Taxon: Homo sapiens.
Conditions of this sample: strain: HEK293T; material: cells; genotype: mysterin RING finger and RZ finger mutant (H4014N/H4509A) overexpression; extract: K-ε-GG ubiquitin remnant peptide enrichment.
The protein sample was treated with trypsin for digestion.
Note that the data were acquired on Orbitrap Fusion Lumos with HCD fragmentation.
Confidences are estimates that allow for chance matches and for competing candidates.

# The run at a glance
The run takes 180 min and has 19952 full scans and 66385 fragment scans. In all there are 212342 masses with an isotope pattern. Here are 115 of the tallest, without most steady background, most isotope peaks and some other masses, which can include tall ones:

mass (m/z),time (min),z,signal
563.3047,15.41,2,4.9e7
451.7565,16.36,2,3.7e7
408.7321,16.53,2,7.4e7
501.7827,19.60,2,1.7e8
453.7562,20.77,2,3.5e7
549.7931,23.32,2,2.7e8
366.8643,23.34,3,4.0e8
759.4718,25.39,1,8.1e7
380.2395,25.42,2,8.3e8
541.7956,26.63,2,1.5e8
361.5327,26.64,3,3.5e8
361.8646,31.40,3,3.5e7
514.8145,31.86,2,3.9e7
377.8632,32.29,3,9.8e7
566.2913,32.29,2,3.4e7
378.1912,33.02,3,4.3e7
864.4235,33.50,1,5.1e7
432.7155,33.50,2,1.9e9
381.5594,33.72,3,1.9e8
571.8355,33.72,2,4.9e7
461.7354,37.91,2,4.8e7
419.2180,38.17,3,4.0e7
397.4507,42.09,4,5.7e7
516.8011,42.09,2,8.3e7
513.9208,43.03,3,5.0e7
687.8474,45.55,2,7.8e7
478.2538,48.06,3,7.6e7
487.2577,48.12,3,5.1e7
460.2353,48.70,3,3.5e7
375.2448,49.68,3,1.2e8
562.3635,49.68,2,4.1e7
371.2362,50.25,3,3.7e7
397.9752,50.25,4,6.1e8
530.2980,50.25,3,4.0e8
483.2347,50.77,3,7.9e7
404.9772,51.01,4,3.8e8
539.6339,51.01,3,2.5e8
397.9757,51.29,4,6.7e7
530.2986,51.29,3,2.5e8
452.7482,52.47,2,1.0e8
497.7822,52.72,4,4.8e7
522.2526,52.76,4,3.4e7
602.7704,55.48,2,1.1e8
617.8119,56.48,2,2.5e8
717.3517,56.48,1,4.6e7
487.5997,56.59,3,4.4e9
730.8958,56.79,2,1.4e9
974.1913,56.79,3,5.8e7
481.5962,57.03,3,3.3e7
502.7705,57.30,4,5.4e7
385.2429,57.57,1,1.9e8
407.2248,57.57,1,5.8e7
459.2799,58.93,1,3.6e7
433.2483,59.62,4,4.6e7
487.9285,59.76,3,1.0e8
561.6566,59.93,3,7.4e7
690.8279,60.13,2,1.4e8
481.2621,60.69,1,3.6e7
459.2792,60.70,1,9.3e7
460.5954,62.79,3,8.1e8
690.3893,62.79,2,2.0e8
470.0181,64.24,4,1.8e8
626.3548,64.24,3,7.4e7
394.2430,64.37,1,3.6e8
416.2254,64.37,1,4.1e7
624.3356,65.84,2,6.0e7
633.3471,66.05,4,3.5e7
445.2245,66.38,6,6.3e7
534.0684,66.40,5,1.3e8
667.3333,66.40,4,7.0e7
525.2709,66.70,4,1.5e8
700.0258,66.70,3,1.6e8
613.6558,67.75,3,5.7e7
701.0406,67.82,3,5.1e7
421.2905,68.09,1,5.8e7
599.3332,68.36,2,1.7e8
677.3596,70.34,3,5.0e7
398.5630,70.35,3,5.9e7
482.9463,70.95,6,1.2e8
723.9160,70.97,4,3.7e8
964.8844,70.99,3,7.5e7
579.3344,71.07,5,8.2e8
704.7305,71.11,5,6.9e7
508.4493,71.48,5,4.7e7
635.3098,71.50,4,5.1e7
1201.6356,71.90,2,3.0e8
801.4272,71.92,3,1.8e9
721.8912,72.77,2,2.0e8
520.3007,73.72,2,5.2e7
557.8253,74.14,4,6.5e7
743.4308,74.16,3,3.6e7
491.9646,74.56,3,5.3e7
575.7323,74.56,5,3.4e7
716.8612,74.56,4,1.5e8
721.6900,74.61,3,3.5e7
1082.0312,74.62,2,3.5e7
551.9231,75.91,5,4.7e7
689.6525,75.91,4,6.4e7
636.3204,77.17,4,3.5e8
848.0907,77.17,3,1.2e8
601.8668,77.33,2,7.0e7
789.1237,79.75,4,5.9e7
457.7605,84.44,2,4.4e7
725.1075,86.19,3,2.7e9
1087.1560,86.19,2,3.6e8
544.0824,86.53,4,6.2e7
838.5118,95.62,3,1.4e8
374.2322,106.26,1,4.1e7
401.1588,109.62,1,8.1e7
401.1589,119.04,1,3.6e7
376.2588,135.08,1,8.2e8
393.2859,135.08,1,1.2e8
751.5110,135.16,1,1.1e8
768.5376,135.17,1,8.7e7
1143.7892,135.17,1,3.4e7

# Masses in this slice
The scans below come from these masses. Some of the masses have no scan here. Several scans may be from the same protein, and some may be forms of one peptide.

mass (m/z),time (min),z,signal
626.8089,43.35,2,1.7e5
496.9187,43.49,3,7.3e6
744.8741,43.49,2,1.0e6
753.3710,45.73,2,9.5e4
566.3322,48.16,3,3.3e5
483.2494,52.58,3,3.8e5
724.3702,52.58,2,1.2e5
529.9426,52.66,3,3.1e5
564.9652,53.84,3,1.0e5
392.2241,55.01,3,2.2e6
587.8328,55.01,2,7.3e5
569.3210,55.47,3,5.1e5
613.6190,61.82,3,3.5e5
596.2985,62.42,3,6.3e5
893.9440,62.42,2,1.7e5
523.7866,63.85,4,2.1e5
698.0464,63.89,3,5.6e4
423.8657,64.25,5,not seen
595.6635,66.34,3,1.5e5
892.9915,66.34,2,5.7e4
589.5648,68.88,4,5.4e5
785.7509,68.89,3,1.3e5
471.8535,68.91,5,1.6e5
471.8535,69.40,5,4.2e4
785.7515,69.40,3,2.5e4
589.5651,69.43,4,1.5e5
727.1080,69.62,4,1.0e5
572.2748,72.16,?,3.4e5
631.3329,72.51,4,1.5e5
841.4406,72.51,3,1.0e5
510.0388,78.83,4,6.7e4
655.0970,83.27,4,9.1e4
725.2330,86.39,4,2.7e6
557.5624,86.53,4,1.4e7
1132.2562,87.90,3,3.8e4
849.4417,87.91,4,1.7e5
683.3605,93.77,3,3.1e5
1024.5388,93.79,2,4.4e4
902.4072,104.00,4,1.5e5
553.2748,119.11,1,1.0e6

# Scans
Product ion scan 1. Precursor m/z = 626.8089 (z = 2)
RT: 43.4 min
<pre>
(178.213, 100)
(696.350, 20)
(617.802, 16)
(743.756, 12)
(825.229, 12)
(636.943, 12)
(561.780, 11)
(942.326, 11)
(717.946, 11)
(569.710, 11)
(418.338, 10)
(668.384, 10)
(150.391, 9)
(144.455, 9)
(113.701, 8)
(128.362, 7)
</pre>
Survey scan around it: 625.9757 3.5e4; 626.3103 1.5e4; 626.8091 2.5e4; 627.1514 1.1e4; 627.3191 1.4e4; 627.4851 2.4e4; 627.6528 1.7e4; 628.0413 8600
Assignments: 696.350 -> y5, 617.802 -> prec-H2O^2
Peptide call: QDAK[+114.0429]YLNMR
Est. probability: 60%

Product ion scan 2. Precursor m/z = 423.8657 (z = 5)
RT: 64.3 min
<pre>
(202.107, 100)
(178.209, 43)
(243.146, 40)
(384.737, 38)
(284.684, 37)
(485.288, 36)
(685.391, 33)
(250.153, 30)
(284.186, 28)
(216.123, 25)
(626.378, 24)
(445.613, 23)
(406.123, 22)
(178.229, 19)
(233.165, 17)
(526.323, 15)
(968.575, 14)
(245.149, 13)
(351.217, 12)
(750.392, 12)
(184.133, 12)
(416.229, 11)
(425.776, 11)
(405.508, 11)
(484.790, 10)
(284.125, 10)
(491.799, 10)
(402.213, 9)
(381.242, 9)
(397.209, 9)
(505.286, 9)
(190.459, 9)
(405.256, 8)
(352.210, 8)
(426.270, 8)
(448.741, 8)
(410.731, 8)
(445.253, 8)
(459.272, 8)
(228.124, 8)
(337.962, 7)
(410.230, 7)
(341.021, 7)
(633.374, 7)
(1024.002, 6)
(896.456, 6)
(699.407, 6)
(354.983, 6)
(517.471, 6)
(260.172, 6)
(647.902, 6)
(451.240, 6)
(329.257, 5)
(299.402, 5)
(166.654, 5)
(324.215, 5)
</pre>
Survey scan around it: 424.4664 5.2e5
Assignments: 351.217 -> y6^2, 626.378 -> y11^2
Peptide call: RPTKKPRTPRPVPRVTTK
Est. probability: 60%

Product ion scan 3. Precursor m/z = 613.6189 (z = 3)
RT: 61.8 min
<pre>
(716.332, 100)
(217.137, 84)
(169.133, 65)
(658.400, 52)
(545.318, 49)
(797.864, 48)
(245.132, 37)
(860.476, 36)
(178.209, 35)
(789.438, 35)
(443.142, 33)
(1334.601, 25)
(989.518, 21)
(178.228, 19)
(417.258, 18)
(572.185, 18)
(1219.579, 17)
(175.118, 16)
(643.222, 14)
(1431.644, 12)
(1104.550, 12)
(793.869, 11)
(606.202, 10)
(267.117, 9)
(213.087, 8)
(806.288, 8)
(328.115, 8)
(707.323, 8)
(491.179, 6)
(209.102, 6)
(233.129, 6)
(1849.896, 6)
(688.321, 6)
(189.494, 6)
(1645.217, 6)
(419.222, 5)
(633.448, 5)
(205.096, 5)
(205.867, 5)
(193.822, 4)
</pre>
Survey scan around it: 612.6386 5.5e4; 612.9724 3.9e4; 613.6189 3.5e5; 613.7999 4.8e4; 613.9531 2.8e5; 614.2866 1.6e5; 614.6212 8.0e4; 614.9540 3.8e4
Assignments: 175.118 -> y1 +R, 417.258 -> y2 +K[+114.0429], 545.318 -> y3 +Q, 658.400 -> y4 +L, 789.438 -> y5 +M, 860.476 -> y6 +A, 989.518 -> y7 +E, 1104.550 -> y8 +D, 1219.579 -> y9 +D, 1334.601 -> y10 +D, 1431.644 -> y11 +P, 716.332 -> y11^2, 797.864 -> y12^2 +Y, 245.132 -> b2 +LM, 707.323 -> y11-H2O^2, 217.137 -> a2, 213.087 -> int(PD), 328.115 -> int(PDD), 443.142 -> int(PDDD), 491.179 -> int(YPDD), 572.185 -> int(PDDDE), 643.222 -> int(PDDDEA)
Peptide call: LMYPDDDEAMLQK[+114.0429]R
Est. probability: 99%

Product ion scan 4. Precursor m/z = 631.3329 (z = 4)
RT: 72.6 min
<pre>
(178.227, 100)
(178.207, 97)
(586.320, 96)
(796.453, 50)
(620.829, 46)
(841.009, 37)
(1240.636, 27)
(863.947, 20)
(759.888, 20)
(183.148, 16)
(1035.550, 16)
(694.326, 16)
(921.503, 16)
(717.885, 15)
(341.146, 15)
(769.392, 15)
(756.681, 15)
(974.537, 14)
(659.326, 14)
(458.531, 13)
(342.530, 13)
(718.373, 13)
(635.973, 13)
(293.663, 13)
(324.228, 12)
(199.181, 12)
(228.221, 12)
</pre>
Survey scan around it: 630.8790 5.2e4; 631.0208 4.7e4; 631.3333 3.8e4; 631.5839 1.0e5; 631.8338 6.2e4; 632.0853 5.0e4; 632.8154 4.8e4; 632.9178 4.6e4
Assignments: 586.320 -> y5, 293.663 -> y5^2, 796.453 -> y7 +PL, 769.392 -> b5, 1240.636 -> b10, 620.829 -> b10^2, 717.885 -> b12^2 +PP, 863.947 -> b14^2 +YE, 341.146 -> int(PEN)
Peptide call: FLEHK[+114.0429]GPVFAPPYEPLPENVK
Est. probability: 90%

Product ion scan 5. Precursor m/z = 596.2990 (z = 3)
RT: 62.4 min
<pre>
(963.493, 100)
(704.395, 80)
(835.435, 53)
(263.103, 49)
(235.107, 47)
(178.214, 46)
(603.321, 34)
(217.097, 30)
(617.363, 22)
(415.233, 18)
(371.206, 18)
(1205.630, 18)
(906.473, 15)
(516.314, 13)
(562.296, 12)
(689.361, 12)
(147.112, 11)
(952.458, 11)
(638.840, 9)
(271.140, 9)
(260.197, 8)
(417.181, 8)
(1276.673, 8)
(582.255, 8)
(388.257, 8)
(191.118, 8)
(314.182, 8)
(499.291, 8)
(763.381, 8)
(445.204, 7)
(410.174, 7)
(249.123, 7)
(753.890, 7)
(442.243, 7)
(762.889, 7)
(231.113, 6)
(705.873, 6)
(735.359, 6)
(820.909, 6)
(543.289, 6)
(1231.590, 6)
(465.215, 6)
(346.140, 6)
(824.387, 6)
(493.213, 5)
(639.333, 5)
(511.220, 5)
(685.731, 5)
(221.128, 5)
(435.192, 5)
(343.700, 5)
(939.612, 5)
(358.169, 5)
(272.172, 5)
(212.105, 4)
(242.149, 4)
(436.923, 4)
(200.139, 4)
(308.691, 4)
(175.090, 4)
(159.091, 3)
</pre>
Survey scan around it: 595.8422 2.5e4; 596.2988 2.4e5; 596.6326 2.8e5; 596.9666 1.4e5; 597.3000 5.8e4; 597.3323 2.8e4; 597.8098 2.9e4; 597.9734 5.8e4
Assignments: 147.112 -> y1 +K, 260.197 -> y2 +I, 388.257 -> y3 +Q, 516.314 -> y4 +Q, 617.363 -> y5 +T, 704.395 -> y6 +S, 835.435 -> y7 +M, 906.473 -> y8 +A, 963.493 -> y9 +G, 1205.630 -> y10 +K[+114.0429], 603.321 -> y10^2, 1276.673 -> y11 +A, 638.840 -> y11^2, 689.361 -> y12^2 +T, 762.889 -> y13^2 +F, 263.103 -> b2 +FD, 410.174 -> b3 +F, 511.220 -> b4 +T, 582.255 -> b5 +A, 824.387 -> b6 +K[+114.0429], 952.458 -> b8 +GA, 499.291 -> y4-NH3, 343.700 -> y6-H2O^2, 753.890 -> y13-H2O^2, 493.213 -> b4-H2O, 235.107 -> a2, 221.128 -> int(FT-CO), 231.113 -> int(FT-H2O), 242.149 -> int(QI), 249.123 -> int(FT), 314.182 -> int(AK[+114.0429]), 371.206 -> int(AK[+114.0429]G), 415.233 -> int(TAK[+114.0429]), 442.243 -> int(AK[+114.0429]GA), 445.204 -> int(STQQ), 562.296 -> int(FTAK[+114.0429])
Peptide call: FDFTAK[+114.0429]GAMSTQQIK
Est. probability: 99%

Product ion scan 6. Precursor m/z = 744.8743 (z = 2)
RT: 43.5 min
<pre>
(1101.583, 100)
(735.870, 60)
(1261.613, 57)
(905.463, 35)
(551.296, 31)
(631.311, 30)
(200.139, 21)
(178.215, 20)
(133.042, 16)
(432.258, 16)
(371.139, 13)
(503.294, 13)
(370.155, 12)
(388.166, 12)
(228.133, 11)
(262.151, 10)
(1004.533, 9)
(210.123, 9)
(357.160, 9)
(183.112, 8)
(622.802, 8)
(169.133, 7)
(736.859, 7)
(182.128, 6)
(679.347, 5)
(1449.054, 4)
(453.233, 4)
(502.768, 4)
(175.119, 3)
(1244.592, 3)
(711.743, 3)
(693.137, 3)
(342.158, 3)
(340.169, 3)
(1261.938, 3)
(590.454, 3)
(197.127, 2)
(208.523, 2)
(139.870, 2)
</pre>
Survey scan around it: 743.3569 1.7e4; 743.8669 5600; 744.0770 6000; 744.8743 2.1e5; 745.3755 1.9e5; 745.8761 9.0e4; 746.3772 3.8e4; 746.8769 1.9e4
Assignments: 175.119 -> y1 +R, 262.151 -> y2 +S, 432.258 -> y4 +GI, 503.294 -> y5 +A, 905.463 -> y7 +C[+57.0215]K[+114.0429], 453.233 -> y7^2, 1004.533 -> y8 +V, 502.768 -> y8^2, 1101.583 -> y9 +P, 551.296 -> y9^2, 1261.613 -> y10 +C[+57.0215], 631.311 -> y10^2, 228.133 -> b2 +QV, 388.166 -> b3 +C[+57.0215], 1244.592 -> y10-NH3, 622.802 -> y10-NH3^2, 210.123 -> b2-H2O, 370.155 -> b3-H2O, 371.139 -> b3-NH3, 200.139 -> a2, 735.870 -> prec-H2O^2, 169.133 -> int(PV-CO), 197.127 -> int(PV), 357.160 -> int(VC[+57.0215]P), 133.042 -> imm(C(cam))
Peptide call: QVC[+57.0215]PVC[+57.0215]K[+114.0429]AGISR
Est. probability: 99%

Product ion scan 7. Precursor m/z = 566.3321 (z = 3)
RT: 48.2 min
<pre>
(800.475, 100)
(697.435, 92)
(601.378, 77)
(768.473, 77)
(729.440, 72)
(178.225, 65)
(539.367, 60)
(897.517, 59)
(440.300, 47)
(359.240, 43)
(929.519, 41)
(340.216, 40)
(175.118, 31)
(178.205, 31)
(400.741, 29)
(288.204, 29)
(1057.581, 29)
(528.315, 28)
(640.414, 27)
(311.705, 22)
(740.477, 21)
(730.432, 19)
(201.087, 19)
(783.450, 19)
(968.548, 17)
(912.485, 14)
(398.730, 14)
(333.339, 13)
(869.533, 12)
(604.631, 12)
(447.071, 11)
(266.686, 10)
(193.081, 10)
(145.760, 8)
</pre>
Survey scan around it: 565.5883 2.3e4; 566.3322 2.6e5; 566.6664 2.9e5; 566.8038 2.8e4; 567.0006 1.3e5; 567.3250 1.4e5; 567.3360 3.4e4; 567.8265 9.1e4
Assignments: 175.118 -> y1 +R, 288.204 -> y2 +L, 359.240 -> y3 +A, 601.378 -> y4 +K[+114.0429], 729.440 -> y5 +Q, 800.475 -> y6 +A, 400.741 -> y6^2, 929.519 -> y7 +E, 1057.581 -> y9 +GA, 440.300 -> b4, 539.367 -> b5 +V, 640.414 -> b6 +T, 697.435 -> b7 +G, 768.473 -> b8 +A, 897.517 -> b9 +E, 968.548 -> b10 +A, 783.450 -> y6-NH3, 912.485 -> y7-NH3, 311.705 -> b6-H2O^2, 340.216 -> b7-H2O^2, 740.477 -> a8, 201.087 -> int(AE)
Peptide call: RIVAVTGAEAQK[+114.0429]ALR
Est. probability: 99%

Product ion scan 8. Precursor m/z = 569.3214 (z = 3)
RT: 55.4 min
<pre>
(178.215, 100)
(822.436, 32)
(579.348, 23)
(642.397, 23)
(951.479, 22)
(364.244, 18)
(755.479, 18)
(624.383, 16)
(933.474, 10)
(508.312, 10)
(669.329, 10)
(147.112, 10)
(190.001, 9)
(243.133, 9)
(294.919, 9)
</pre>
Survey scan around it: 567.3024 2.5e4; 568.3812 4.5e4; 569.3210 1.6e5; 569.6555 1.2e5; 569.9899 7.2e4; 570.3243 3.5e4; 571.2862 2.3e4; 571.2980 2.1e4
Assignments: 147.112 -> y1 +K, 508.312 -> y4 +TFI, 579.348 -> y5 +A, 822.436 -> y7 +DQ, 951.479 -> y8 +E, 642.397 -> b5, 755.479 -> b6 +L, 933.474 -> y8-H2O, 624.383 -> b5-H2O, 243.133 -> int(LE)
Peptide call: KGK[+114.0429]LTLEDQATFIK
Est. probability: 70%
Not ruled out: K[+114.0429]GKLTLEDQATFIK, 20%

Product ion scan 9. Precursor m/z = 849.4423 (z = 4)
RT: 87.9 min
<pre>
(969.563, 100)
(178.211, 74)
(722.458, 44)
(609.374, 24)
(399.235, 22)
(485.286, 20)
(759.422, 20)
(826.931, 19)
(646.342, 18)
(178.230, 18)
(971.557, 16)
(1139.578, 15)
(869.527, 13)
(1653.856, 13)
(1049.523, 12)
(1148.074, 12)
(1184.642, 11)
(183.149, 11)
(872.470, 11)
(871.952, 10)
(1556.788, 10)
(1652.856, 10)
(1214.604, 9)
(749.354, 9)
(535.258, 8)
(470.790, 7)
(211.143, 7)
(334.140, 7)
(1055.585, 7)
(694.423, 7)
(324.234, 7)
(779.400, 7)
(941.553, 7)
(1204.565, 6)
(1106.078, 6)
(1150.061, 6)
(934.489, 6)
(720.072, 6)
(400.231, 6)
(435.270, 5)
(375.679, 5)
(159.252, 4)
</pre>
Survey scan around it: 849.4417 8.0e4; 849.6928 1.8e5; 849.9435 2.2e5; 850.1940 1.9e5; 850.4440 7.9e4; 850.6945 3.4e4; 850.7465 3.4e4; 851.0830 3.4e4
Assignments: 646.342 -> y5, 759.422 -> y6 +I, 969.563 -> y8 +PL, 485.286 -> y8^2, 1652.856 -> y15, 826.931 -> y15^2, 934.489 -> y17^2 +SK, 1049.523 -> y19^2 +DD, 1106.078 -> y20^2 +L, 399.235 -> b3 +K[+114.0429]GV, 609.374 -> b5 +PI, 722.458 -> b6 +I, 869.527 -> b7 +F, 435.270 -> b7^2, 470.790 -> b8^2 +A, 1055.585 -> b9 +D, 1184.642 -> b10 +E, 871.952 -> b15^2, 1148.074 -> b21^2, 1139.578 -> b21-NH3^2, 183.149 -> int(PI-CO), 211.143 -> int(PI), 334.140 -> int(FAD), 1653.856 -> y15+i
Peptide call: K[+114.0429]GVPIIFADELDDSKPPPSSSMPLILQEEK
Est. probability: 90%

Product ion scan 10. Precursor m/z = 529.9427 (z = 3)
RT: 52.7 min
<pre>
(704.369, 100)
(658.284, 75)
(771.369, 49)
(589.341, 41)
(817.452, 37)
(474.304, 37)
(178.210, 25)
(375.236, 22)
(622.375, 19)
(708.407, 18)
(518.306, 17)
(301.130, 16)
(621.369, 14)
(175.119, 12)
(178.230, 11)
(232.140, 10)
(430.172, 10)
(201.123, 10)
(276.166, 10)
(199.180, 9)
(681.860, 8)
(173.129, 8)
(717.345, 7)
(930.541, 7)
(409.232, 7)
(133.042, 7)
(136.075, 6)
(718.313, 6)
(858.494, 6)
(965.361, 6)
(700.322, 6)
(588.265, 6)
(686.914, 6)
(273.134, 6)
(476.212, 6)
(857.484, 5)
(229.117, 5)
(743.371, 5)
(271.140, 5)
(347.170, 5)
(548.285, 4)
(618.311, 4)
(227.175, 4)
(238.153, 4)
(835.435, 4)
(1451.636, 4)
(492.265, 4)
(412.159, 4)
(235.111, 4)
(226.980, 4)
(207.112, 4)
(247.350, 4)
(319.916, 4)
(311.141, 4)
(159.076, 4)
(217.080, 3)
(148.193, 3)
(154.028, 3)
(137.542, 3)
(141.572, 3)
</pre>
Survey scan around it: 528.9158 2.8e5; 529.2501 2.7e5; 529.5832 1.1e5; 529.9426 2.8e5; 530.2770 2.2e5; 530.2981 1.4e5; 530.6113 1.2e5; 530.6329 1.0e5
Assignments: 175.119 -> y1 +R, 276.166 -> y2 +T, 518.306 -> y3 +K[+114.0429], 589.341 -> y4 +A, 704.369 -> y5 +D, 817.452 -> y6 +L, 409.232 -> y6^2, 930.541 -> y7 +I, 301.130 -> b2 +HY, 430.172 -> b3 +E, 658.284 -> b5 +VE, 771.369 -> b6 +I, 412.159 -> b3-H2O, 273.134 -> a2, 743.371 -> a6, 199.180 -> int(IL-CO), 201.123 -> int(EV-CO), 227.175 -> int(IL), 229.117 -> int(EV), 136.075 -> imm(Y)
Peptide call: HYEVEILDAK[+114.0429]TR
Est. probability: 99%

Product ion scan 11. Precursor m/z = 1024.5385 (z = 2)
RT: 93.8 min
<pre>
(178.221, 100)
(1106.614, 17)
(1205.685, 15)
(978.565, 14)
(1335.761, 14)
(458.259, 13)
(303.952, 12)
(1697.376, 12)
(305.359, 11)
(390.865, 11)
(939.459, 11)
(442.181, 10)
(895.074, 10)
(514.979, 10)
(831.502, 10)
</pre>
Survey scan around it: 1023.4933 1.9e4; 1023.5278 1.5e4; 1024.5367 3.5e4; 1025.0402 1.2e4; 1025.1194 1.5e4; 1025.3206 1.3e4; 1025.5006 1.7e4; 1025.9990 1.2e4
Assignments: 831.502 -> y6, 978.565 -> y7 +F, 1106.614 -> y8 +Q, 1205.685 -> y9 +V
Peptide call: DIINEEEVQFLK[+114.0429]TLSR
Est. probability: 90%

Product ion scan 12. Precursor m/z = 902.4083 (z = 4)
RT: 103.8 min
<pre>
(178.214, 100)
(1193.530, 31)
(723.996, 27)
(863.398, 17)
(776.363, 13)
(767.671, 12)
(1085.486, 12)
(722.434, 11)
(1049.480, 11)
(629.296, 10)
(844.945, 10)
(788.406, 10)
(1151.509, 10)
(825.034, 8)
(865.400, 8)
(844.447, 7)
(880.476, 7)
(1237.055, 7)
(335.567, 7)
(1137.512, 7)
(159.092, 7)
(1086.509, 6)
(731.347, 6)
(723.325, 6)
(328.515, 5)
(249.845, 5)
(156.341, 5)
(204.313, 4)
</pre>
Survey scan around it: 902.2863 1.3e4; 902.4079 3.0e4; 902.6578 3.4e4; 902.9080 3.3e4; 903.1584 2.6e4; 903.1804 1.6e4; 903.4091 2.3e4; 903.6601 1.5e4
Assignments: 629.296 -> y5, 776.363 -> y6 +F, 863.398 -> y7 +S, 1049.480 -> y8 +W, 1193.530 -> y10 +GS, 1085.486 -> b18^2, 723.996 -> b18^3, 767.671 -> b19^3 +M, 159.092 -> imm(W)
Peptide call: HNDLDDVGKDVYHHTFFEMLGSWSFGDYFK
Est. probability: 60%

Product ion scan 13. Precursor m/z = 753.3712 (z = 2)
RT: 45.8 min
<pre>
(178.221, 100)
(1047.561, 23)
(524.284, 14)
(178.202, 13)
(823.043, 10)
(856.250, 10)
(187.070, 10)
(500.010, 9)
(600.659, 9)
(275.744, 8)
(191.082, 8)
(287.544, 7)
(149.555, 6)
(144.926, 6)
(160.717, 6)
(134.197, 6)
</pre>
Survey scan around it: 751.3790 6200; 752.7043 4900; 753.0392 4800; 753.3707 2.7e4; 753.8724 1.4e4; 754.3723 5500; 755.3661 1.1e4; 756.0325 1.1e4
Assignments: 1047.561 -> y8, 524.284 -> y8^2, 187.070 -> b2 +GE
Peptide call: GEASNPDFGK[+114.0429]TIR
Est. probability: 60%

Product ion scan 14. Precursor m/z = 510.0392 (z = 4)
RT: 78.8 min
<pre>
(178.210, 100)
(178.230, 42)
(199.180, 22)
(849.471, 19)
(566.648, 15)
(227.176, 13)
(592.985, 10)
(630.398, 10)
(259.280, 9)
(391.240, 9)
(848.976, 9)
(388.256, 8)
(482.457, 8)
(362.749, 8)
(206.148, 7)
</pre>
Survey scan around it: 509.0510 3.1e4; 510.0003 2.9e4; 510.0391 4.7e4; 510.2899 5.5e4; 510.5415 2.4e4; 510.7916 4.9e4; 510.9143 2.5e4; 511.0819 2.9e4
Assignments: 388.256 -> y4, 630.398 -> y5 +K[+114.0429], 848.976 -> y14^2, 227.176 -> b2 +LL, 199.180 -> a2
Peptide call: LLNPDDLREEIVK[+114.0429]AGLK
Est. probability: 90%

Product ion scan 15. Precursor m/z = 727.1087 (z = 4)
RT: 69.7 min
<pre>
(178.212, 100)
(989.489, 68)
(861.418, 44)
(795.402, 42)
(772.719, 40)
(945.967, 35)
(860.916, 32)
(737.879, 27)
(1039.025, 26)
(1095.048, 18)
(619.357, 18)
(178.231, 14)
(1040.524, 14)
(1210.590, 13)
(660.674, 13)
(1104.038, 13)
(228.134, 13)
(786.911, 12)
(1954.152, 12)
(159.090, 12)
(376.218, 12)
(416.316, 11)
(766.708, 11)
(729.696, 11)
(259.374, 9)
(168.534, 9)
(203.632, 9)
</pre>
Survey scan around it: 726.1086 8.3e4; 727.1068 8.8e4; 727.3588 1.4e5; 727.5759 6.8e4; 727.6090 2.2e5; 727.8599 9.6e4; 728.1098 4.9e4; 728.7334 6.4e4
Assignments: 376.218 -> y4, 737.879 -> y15^2, 795.402 -> y16^2 +D, 860.916 -> y17^2 +M, 945.967 -> y19^2 +GL, 989.489 -> y20^2 +S, 1039.025 -> y21^2 +V, 159.090 -> imm(W), 861.418 -> y17^2+i
Peptide call: ASEWVQQVSGLMDGK[+114.0429]GGGKDVSAQATGK
Est. probability: 45%
Not ruled out: ASEWVQQVSGLMDGKGGGK[+114.0429]DVSAQATGK, 30%; ASEWVQQVSGLMDGKGGGKDVSAQATGK[+114.0429], 10%

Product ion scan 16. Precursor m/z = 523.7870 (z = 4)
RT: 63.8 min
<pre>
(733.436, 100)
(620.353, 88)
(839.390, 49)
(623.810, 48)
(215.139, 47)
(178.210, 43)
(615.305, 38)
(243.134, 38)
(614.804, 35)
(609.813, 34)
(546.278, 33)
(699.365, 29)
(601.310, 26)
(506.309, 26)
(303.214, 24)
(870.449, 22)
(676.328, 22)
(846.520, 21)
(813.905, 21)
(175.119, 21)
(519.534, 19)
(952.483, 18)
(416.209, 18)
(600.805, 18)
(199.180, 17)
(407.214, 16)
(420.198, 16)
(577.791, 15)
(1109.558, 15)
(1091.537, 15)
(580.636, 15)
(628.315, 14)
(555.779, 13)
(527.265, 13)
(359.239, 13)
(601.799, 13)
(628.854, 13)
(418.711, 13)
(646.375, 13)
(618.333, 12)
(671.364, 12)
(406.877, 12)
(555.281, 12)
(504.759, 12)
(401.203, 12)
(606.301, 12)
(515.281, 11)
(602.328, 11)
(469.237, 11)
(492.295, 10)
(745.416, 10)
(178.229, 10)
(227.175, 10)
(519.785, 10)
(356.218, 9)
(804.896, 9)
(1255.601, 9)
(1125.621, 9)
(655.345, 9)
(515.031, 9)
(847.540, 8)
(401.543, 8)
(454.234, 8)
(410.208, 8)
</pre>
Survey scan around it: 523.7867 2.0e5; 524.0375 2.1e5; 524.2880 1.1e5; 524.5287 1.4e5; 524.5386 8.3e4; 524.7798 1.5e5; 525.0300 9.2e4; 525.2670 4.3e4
Assignments: 175.119 -> y1 +R, 359.239 -> y3 +AL, 506.309 -> y4 +F, 620.353 -> y5 +N, 733.436 -> y6 +L, 846.520 -> y7 +I, 492.295 -> y8^2 +H, 628.854 -> y11^2 +TAT, 699.365 -> b6, 418.711 -> b7^2 +H, 469.237 -> b8^2 +T, 504.759 -> b9^2 +A, 1109.558 -> b10 +T, 555.281 -> b10^2, 623.810 -> b11^2 +H, 416.209 -> b11^3, 745.416 -> y13-H2O^2, 1091.537 -> b10-H2O, 546.278 -> b10-H2O^2, 614.804 -> b11-H2O^2, 615.305 -> b11-NH3^2, 671.364 -> a6, 519.534 -> prec-NH3^4, 199.180 -> int(IL-CO), 227.175 -> int(IL), 519.785 -> prec-NH3^4+i, 555.779 -> b10^2+i
Peptide call: RPIMSNHTATHILNFALR
Est. probability: 99%

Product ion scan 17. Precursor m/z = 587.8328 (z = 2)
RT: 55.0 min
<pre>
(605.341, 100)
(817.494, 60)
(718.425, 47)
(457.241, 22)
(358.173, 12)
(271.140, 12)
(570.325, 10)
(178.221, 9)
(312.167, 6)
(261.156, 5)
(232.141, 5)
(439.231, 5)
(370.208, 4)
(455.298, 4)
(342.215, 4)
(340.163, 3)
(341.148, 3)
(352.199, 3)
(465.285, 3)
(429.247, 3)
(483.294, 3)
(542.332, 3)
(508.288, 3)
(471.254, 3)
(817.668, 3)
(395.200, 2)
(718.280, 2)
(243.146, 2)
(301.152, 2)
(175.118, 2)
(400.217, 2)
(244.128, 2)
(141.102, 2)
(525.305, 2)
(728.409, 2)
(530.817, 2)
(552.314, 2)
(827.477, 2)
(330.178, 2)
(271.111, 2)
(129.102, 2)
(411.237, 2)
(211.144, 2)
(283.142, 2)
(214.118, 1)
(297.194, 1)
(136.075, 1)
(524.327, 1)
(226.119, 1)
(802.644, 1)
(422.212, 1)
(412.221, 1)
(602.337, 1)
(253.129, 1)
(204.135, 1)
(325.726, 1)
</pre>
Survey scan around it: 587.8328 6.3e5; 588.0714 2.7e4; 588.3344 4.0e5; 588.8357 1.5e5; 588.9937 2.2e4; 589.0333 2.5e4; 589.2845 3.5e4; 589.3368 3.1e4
Assignments: 175.118 -> y1 +R, 232.141 -> y2 +G, 395.200 -> y3 +Y, 508.288 -> y4 +L, 605.341 -> y5 +P, 718.425 -> y6 +I, 817.494 -> y7 +V, 358.173 -> b2 +DK[+114.0429], 457.241 -> b3 +V, 570.325 -> b4 +I, 340.163 -> b2-H2O, 341.148 -> b2-NH3, 439.231 -> b3-H2O, 552.314 -> b4-H2O, 330.178 -> a2, 429.247 -> a3, 542.332 -> a4, 211.144 -> int(IP), 342.215 -> int(K[+114.0429]V), 455.298 -> int(K[+114.0429]VI), 136.075 -> imm(Y)
Peptide call: DK[+114.0429]VIPLYGR
Est. probability: 99%

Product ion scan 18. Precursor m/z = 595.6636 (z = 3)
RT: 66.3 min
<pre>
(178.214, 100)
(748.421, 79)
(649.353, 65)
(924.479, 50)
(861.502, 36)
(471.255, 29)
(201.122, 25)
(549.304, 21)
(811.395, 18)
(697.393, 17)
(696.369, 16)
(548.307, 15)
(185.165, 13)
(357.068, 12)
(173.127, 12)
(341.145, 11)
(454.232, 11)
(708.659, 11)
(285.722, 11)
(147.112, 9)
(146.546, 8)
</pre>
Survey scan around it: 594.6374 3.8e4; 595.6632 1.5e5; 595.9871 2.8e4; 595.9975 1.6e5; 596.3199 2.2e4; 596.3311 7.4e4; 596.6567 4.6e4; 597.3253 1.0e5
Assignments: 147.112 -> y1 +K, 548.307 -> y6, 649.353 -> y7 +T, 748.421 -> y8 +V, 861.502 -> y9 +L, 471.255 -> b3 +DLK[+114.0429], 811.395 -> b6 +PEN, 924.479 -> b7 +I, 454.232 -> b3-NH3, 201.122 -> a2, 341.145 -> int(PEN)
Peptide call: DLK[+114.0429]PENILVTSGGTVK
Est. probability: 90%

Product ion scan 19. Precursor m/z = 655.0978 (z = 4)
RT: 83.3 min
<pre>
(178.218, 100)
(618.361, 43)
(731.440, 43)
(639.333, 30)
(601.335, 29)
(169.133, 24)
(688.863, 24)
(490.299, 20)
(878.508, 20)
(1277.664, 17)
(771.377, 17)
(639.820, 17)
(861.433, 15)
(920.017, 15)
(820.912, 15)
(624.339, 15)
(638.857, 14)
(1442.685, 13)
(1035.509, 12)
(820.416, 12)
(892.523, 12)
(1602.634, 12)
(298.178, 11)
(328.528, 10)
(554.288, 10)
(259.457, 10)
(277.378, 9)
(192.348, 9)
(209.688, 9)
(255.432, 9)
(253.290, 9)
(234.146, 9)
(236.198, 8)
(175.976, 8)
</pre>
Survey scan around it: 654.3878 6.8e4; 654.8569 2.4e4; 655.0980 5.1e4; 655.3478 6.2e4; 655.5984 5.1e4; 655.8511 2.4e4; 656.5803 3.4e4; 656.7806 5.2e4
Assignments: 490.299 -> y3 +K[+114.0429]TK, 618.361 -> y4 +Q, 731.440 -> y5 +I, 878.508 -> y6 +F, 298.178 -> b3 +VPT, 624.339 -> b11^2, 688.863 -> b12^2 +E, 601.335 -> y4-NH3, 861.433 -> b15-H2O^2, 169.133 -> a2
Peptide call: VPTVSRPYSFIEFDTFIQK[+114.0429]TK
Est. probability: 80%
Not ruled out: VPTVSRPYSFIEFDTFIQKTK[+114.0429], 5%

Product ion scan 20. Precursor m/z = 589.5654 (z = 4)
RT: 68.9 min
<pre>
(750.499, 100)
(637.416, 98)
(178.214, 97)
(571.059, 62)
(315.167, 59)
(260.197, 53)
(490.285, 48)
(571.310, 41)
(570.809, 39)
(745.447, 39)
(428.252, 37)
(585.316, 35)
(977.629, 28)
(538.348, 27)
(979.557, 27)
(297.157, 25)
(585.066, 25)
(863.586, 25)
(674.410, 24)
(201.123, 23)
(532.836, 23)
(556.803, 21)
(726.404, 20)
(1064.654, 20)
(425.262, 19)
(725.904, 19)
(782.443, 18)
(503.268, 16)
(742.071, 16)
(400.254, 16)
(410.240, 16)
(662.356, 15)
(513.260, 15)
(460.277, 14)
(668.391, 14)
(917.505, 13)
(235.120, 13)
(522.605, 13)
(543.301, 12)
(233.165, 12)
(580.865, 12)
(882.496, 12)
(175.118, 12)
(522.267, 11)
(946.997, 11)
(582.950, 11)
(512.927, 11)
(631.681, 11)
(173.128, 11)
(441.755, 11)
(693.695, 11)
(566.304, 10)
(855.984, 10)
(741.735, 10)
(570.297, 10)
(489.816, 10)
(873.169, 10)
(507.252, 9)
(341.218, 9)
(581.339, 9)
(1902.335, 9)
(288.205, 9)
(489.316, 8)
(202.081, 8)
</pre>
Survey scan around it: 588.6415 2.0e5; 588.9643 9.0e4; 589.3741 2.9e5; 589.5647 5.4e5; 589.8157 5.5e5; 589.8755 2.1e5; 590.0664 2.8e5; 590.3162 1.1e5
Assignments: 260.197 -> y2 +IK, 460.277 -> y4 +AE, 674.410 -> y6 +TI, 745.447 -> y7 +A, 882.496 -> y8 +H, 441.755 -> y8^2, 979.557 -> y9 +P, 490.285 -> y9^2, 668.391 -> y12^2 +KVE, 725.904 -> y13^2 +D, 782.443 -> y14^2 +L, 855.984 -> y15^2 +F, 585.066 -> prec-H2O^4, 585.316 -> prec-NH3^4, 726.404 -> y13^2+i
Peptide call: EK[+114.0429]LC[+57.0215]FLDKVEPHATIAEIK
Est. probability: 99%

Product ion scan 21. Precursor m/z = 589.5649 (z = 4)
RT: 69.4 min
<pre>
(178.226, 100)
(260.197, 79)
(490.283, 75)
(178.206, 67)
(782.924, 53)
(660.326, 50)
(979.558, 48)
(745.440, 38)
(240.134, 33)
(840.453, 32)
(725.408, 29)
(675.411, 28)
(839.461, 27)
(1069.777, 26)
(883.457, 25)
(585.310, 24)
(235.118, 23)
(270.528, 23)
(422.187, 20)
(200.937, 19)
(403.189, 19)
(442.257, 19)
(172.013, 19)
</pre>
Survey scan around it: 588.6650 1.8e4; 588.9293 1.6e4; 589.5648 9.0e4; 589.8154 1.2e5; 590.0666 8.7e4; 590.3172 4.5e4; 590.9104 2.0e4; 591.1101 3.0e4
The same precursor as scan 20. A modification may sit on another residue here, which would move the fragments between the two sites. Shared peaks include scan 20's y2, y7, y9 and y9^2.
Assignments: 260.197 -> y2 +IK, 745.440 -> y7, 979.558 -> y9 +PH, 490.283 -> y9^2, 725.408 -> y12^2 +K[+114.0429]VE, 782.924 -> y13^2 +D, 839.461 -> y14^2 +L, 240.134 -> b2-H2O, 585.310 -> prec-NH3^4, 235.118 -> int(PH)
Peptide call: EKLC[+57.0215]FLDK[+114.0429]VEPHATIAEIK
Est. probability: 90%

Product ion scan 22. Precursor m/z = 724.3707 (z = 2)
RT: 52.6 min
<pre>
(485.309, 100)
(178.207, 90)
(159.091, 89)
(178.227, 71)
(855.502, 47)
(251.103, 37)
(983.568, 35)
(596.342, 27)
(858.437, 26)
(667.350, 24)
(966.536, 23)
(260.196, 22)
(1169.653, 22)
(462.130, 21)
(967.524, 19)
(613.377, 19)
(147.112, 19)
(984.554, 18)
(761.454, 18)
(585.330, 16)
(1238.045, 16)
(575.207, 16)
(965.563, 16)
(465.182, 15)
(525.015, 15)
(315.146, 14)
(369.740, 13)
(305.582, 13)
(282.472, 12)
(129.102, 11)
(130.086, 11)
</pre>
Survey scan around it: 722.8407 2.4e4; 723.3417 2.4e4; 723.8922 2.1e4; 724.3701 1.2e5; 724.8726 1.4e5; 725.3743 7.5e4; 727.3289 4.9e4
Assignments: 147.112 -> y1 +K, 260.196 -> y2 +L, 485.309 -> y4 +PQ, 613.377 -> y5 +Q, 855.502 -> y6 +K[+114.0429], 983.568 -> y7 +Q, 1169.653 -> y8 +W, 585.330 -> y8^2, 465.182 -> b3 +DYW, 129.102 -> y1-H2O, 130.086 -> y1-NH3, 596.342 -> y5-NH3, 966.536 -> y7-NH3, 251.103 -> a2, 315.146 -> int(WQ), 159.091 -> imm(W)
Peptide call: DYWQK[+114.0429]QPQLK
Est. probability: 99%

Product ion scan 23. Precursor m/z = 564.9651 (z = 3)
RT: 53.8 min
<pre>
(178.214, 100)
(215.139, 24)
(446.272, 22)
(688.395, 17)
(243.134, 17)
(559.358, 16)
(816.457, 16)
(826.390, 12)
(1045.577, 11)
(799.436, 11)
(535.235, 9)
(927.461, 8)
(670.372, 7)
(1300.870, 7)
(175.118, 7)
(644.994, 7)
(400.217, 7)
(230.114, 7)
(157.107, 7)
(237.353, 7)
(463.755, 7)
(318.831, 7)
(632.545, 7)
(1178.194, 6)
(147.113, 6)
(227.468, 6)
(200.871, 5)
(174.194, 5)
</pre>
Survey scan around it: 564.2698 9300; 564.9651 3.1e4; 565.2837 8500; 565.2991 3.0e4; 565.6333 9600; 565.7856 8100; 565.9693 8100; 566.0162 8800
Assignments: 147.113 -> y1 +K, 446.272 -> y3 +GK[+114.0429], 559.358 -> y4 +I, 688.395 -> y5 +E, 816.457 -> y6 +Q, 243.134 -> b2 +LE, 535.235 -> b4 +EY, 799.436 -> y6-NH3, 400.217 -> y6-NH3^2, 463.755 -> y7-H2O^2, 215.139 -> a2, 230.114 -> int(TQ)
Peptide call: LEEYLTQQEIGK[+114.0429]K
Est. probability: 99%

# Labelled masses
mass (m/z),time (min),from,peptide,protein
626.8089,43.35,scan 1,QDAK[+114.0429]YLNMR (uncertain),"SEC22B, if the peptide is right"
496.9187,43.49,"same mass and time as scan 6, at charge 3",QVC[+57.0215]PVC[+57.0215]K[+114.0429]AGISR,RNF185
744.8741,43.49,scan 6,QVC[+57.0215]PVC[+57.0215]K[+114.0429]AGISR,RNF185
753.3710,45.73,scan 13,GEASNPDFGK[+114.0429]TIR (uncertain),"SLCO4A1, if the peptide is right"
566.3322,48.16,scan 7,RIVAVTGAEAQK[+114.0429]ALR,AARS1
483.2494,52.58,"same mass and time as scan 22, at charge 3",DYWQK[+114.0429]QPQLK,C3orf38
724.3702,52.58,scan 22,DYWQK[+114.0429]QPQLK,C3orf38
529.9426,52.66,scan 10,HYEVEILDAK[+114.0429]TR,TECR
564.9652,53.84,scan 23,LEEYLTQQEIGK[+114.0429]K,ANKLE2
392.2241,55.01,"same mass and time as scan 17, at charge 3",DK[+114.0429]VIPLYGR,RNF185
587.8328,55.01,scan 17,DK[+114.0429]VIPLYGR,RNF185
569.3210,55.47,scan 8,KGK[+114.0429]LTLEDQATFIK (site uncertain),DAG1
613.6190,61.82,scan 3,LMYPDDDEAMLQK[+114.0429]R,ANKLE2
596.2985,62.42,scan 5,FDFTAK[+114.0429]GAMSTQQIK,AARS1
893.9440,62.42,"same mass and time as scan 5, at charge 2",FDFTAK[+114.0429]GAMSTQQIK,AARS1
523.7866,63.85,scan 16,RPIMSNHTATHILNFALR,AARS1
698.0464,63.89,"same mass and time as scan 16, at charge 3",RPIMSNHTATHILNFALR,AARS1
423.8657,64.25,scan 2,RPTKKPRTPRPVPRVTTK (uncertain),"DAG1, if the peptide is right"
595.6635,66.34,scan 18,DLK[+114.0429]PENILVTSGGTVK,CDK4
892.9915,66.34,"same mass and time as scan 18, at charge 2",DLK[+114.0429]PENILVTSGGTVK,CDK4
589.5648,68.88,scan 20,EK[+114.0429]LC[+57.0215]FLDKVEPHATIAEIK,TECR
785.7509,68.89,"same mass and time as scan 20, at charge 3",EK[+114.0429]LC[+57.0215]FLDKVEPHATIAEIK,TECR
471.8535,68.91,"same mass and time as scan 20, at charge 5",EK[+114.0429]LC[+57.0215]FLDKVEPHATIAEIK,TECR
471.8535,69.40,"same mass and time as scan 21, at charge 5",EKLC[+57.0215]FLDK[+114.0429]VEPHATIAEIK,TECR
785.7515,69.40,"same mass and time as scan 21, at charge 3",EKLC[+57.0215]FLDK[+114.0429]VEPHATIAEIK,TECR
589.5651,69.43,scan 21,EKLC[+57.0215]FLDK[+114.0429]VEPHATIAEIK,TECR
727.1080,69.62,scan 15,ASEWVQQVSGLMDGK[+114.0429]GGGKDVSAQATGK (site uncertain),AARS1
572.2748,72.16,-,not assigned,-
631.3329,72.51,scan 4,FLEHK[+114.0429]GPVFAPPYEPLPENVK,TOP1
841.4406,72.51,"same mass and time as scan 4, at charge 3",FLEHK[+114.0429]GPVFAPPYEPLPENVK,TOP1
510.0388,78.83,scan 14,LLNPDDLREEIVK[+114.0429]AGLK,ANKLE2
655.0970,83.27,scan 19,VPTVSRPYSFIEFDTFIQK[+114.0429]TK (site uncertain),SEC22B
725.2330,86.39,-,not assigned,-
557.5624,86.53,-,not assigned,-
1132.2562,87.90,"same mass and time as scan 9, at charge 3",K[+114.0429]GVPIIFADELDDSKPPPSSSMPLILQEEK,DAG1
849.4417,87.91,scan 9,K[+114.0429]GVPIIFADELDDSKPPPSSSMPLILQEEK,DAG1
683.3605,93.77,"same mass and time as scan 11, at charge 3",DIINEEEVQFLK[+114.0429]TLSR,AARS1
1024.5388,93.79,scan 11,DIINEEEVQFLK[+114.0429]TLSR,AARS1
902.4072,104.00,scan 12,HNDLDDVGKDVYHHTFFEMLGSWSFGDYFK (uncertain),"AARS1, if the peptide is right"
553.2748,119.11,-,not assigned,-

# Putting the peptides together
- Scans 3, 14 and 23: 3 peptides of Ankyrin repeat and LEM domain-containing protein 2 (ANKLE2, Q86XL3). These scans cover residues 74-90, 382-395 and 599-611 of its 938 residues.
- Scans 5, 7, 11, 15 and 16: 5 peptides of Alanine--tRNA ligase, cytoplasmic (AARS1, P49588). These scans cover residues 373-388, 599-616, 636-650, 751-765 and 916-943 of its 968 residues. Scan 12 may belong here too.
- Scans 6 and 17: 2 peptides of E3 ubiquitin-protein ligase RNF185 (RNF185, Q96GF1). These scans cover residues 74-94 of its 192 residues.
- Scans 8 and 9: 2 peptides of Dystroglycan 1 (DAG1, Q14118). These scans cover residues 780-823 of its 895 residues. Scan 2 may belong here too.
- Scans 10, 20 and 21: 2 peptides of Very-long-chain enoyl-CoA reductase (TECR, Q9NZ01). These scans cover residues 3-33 of its 308 residues.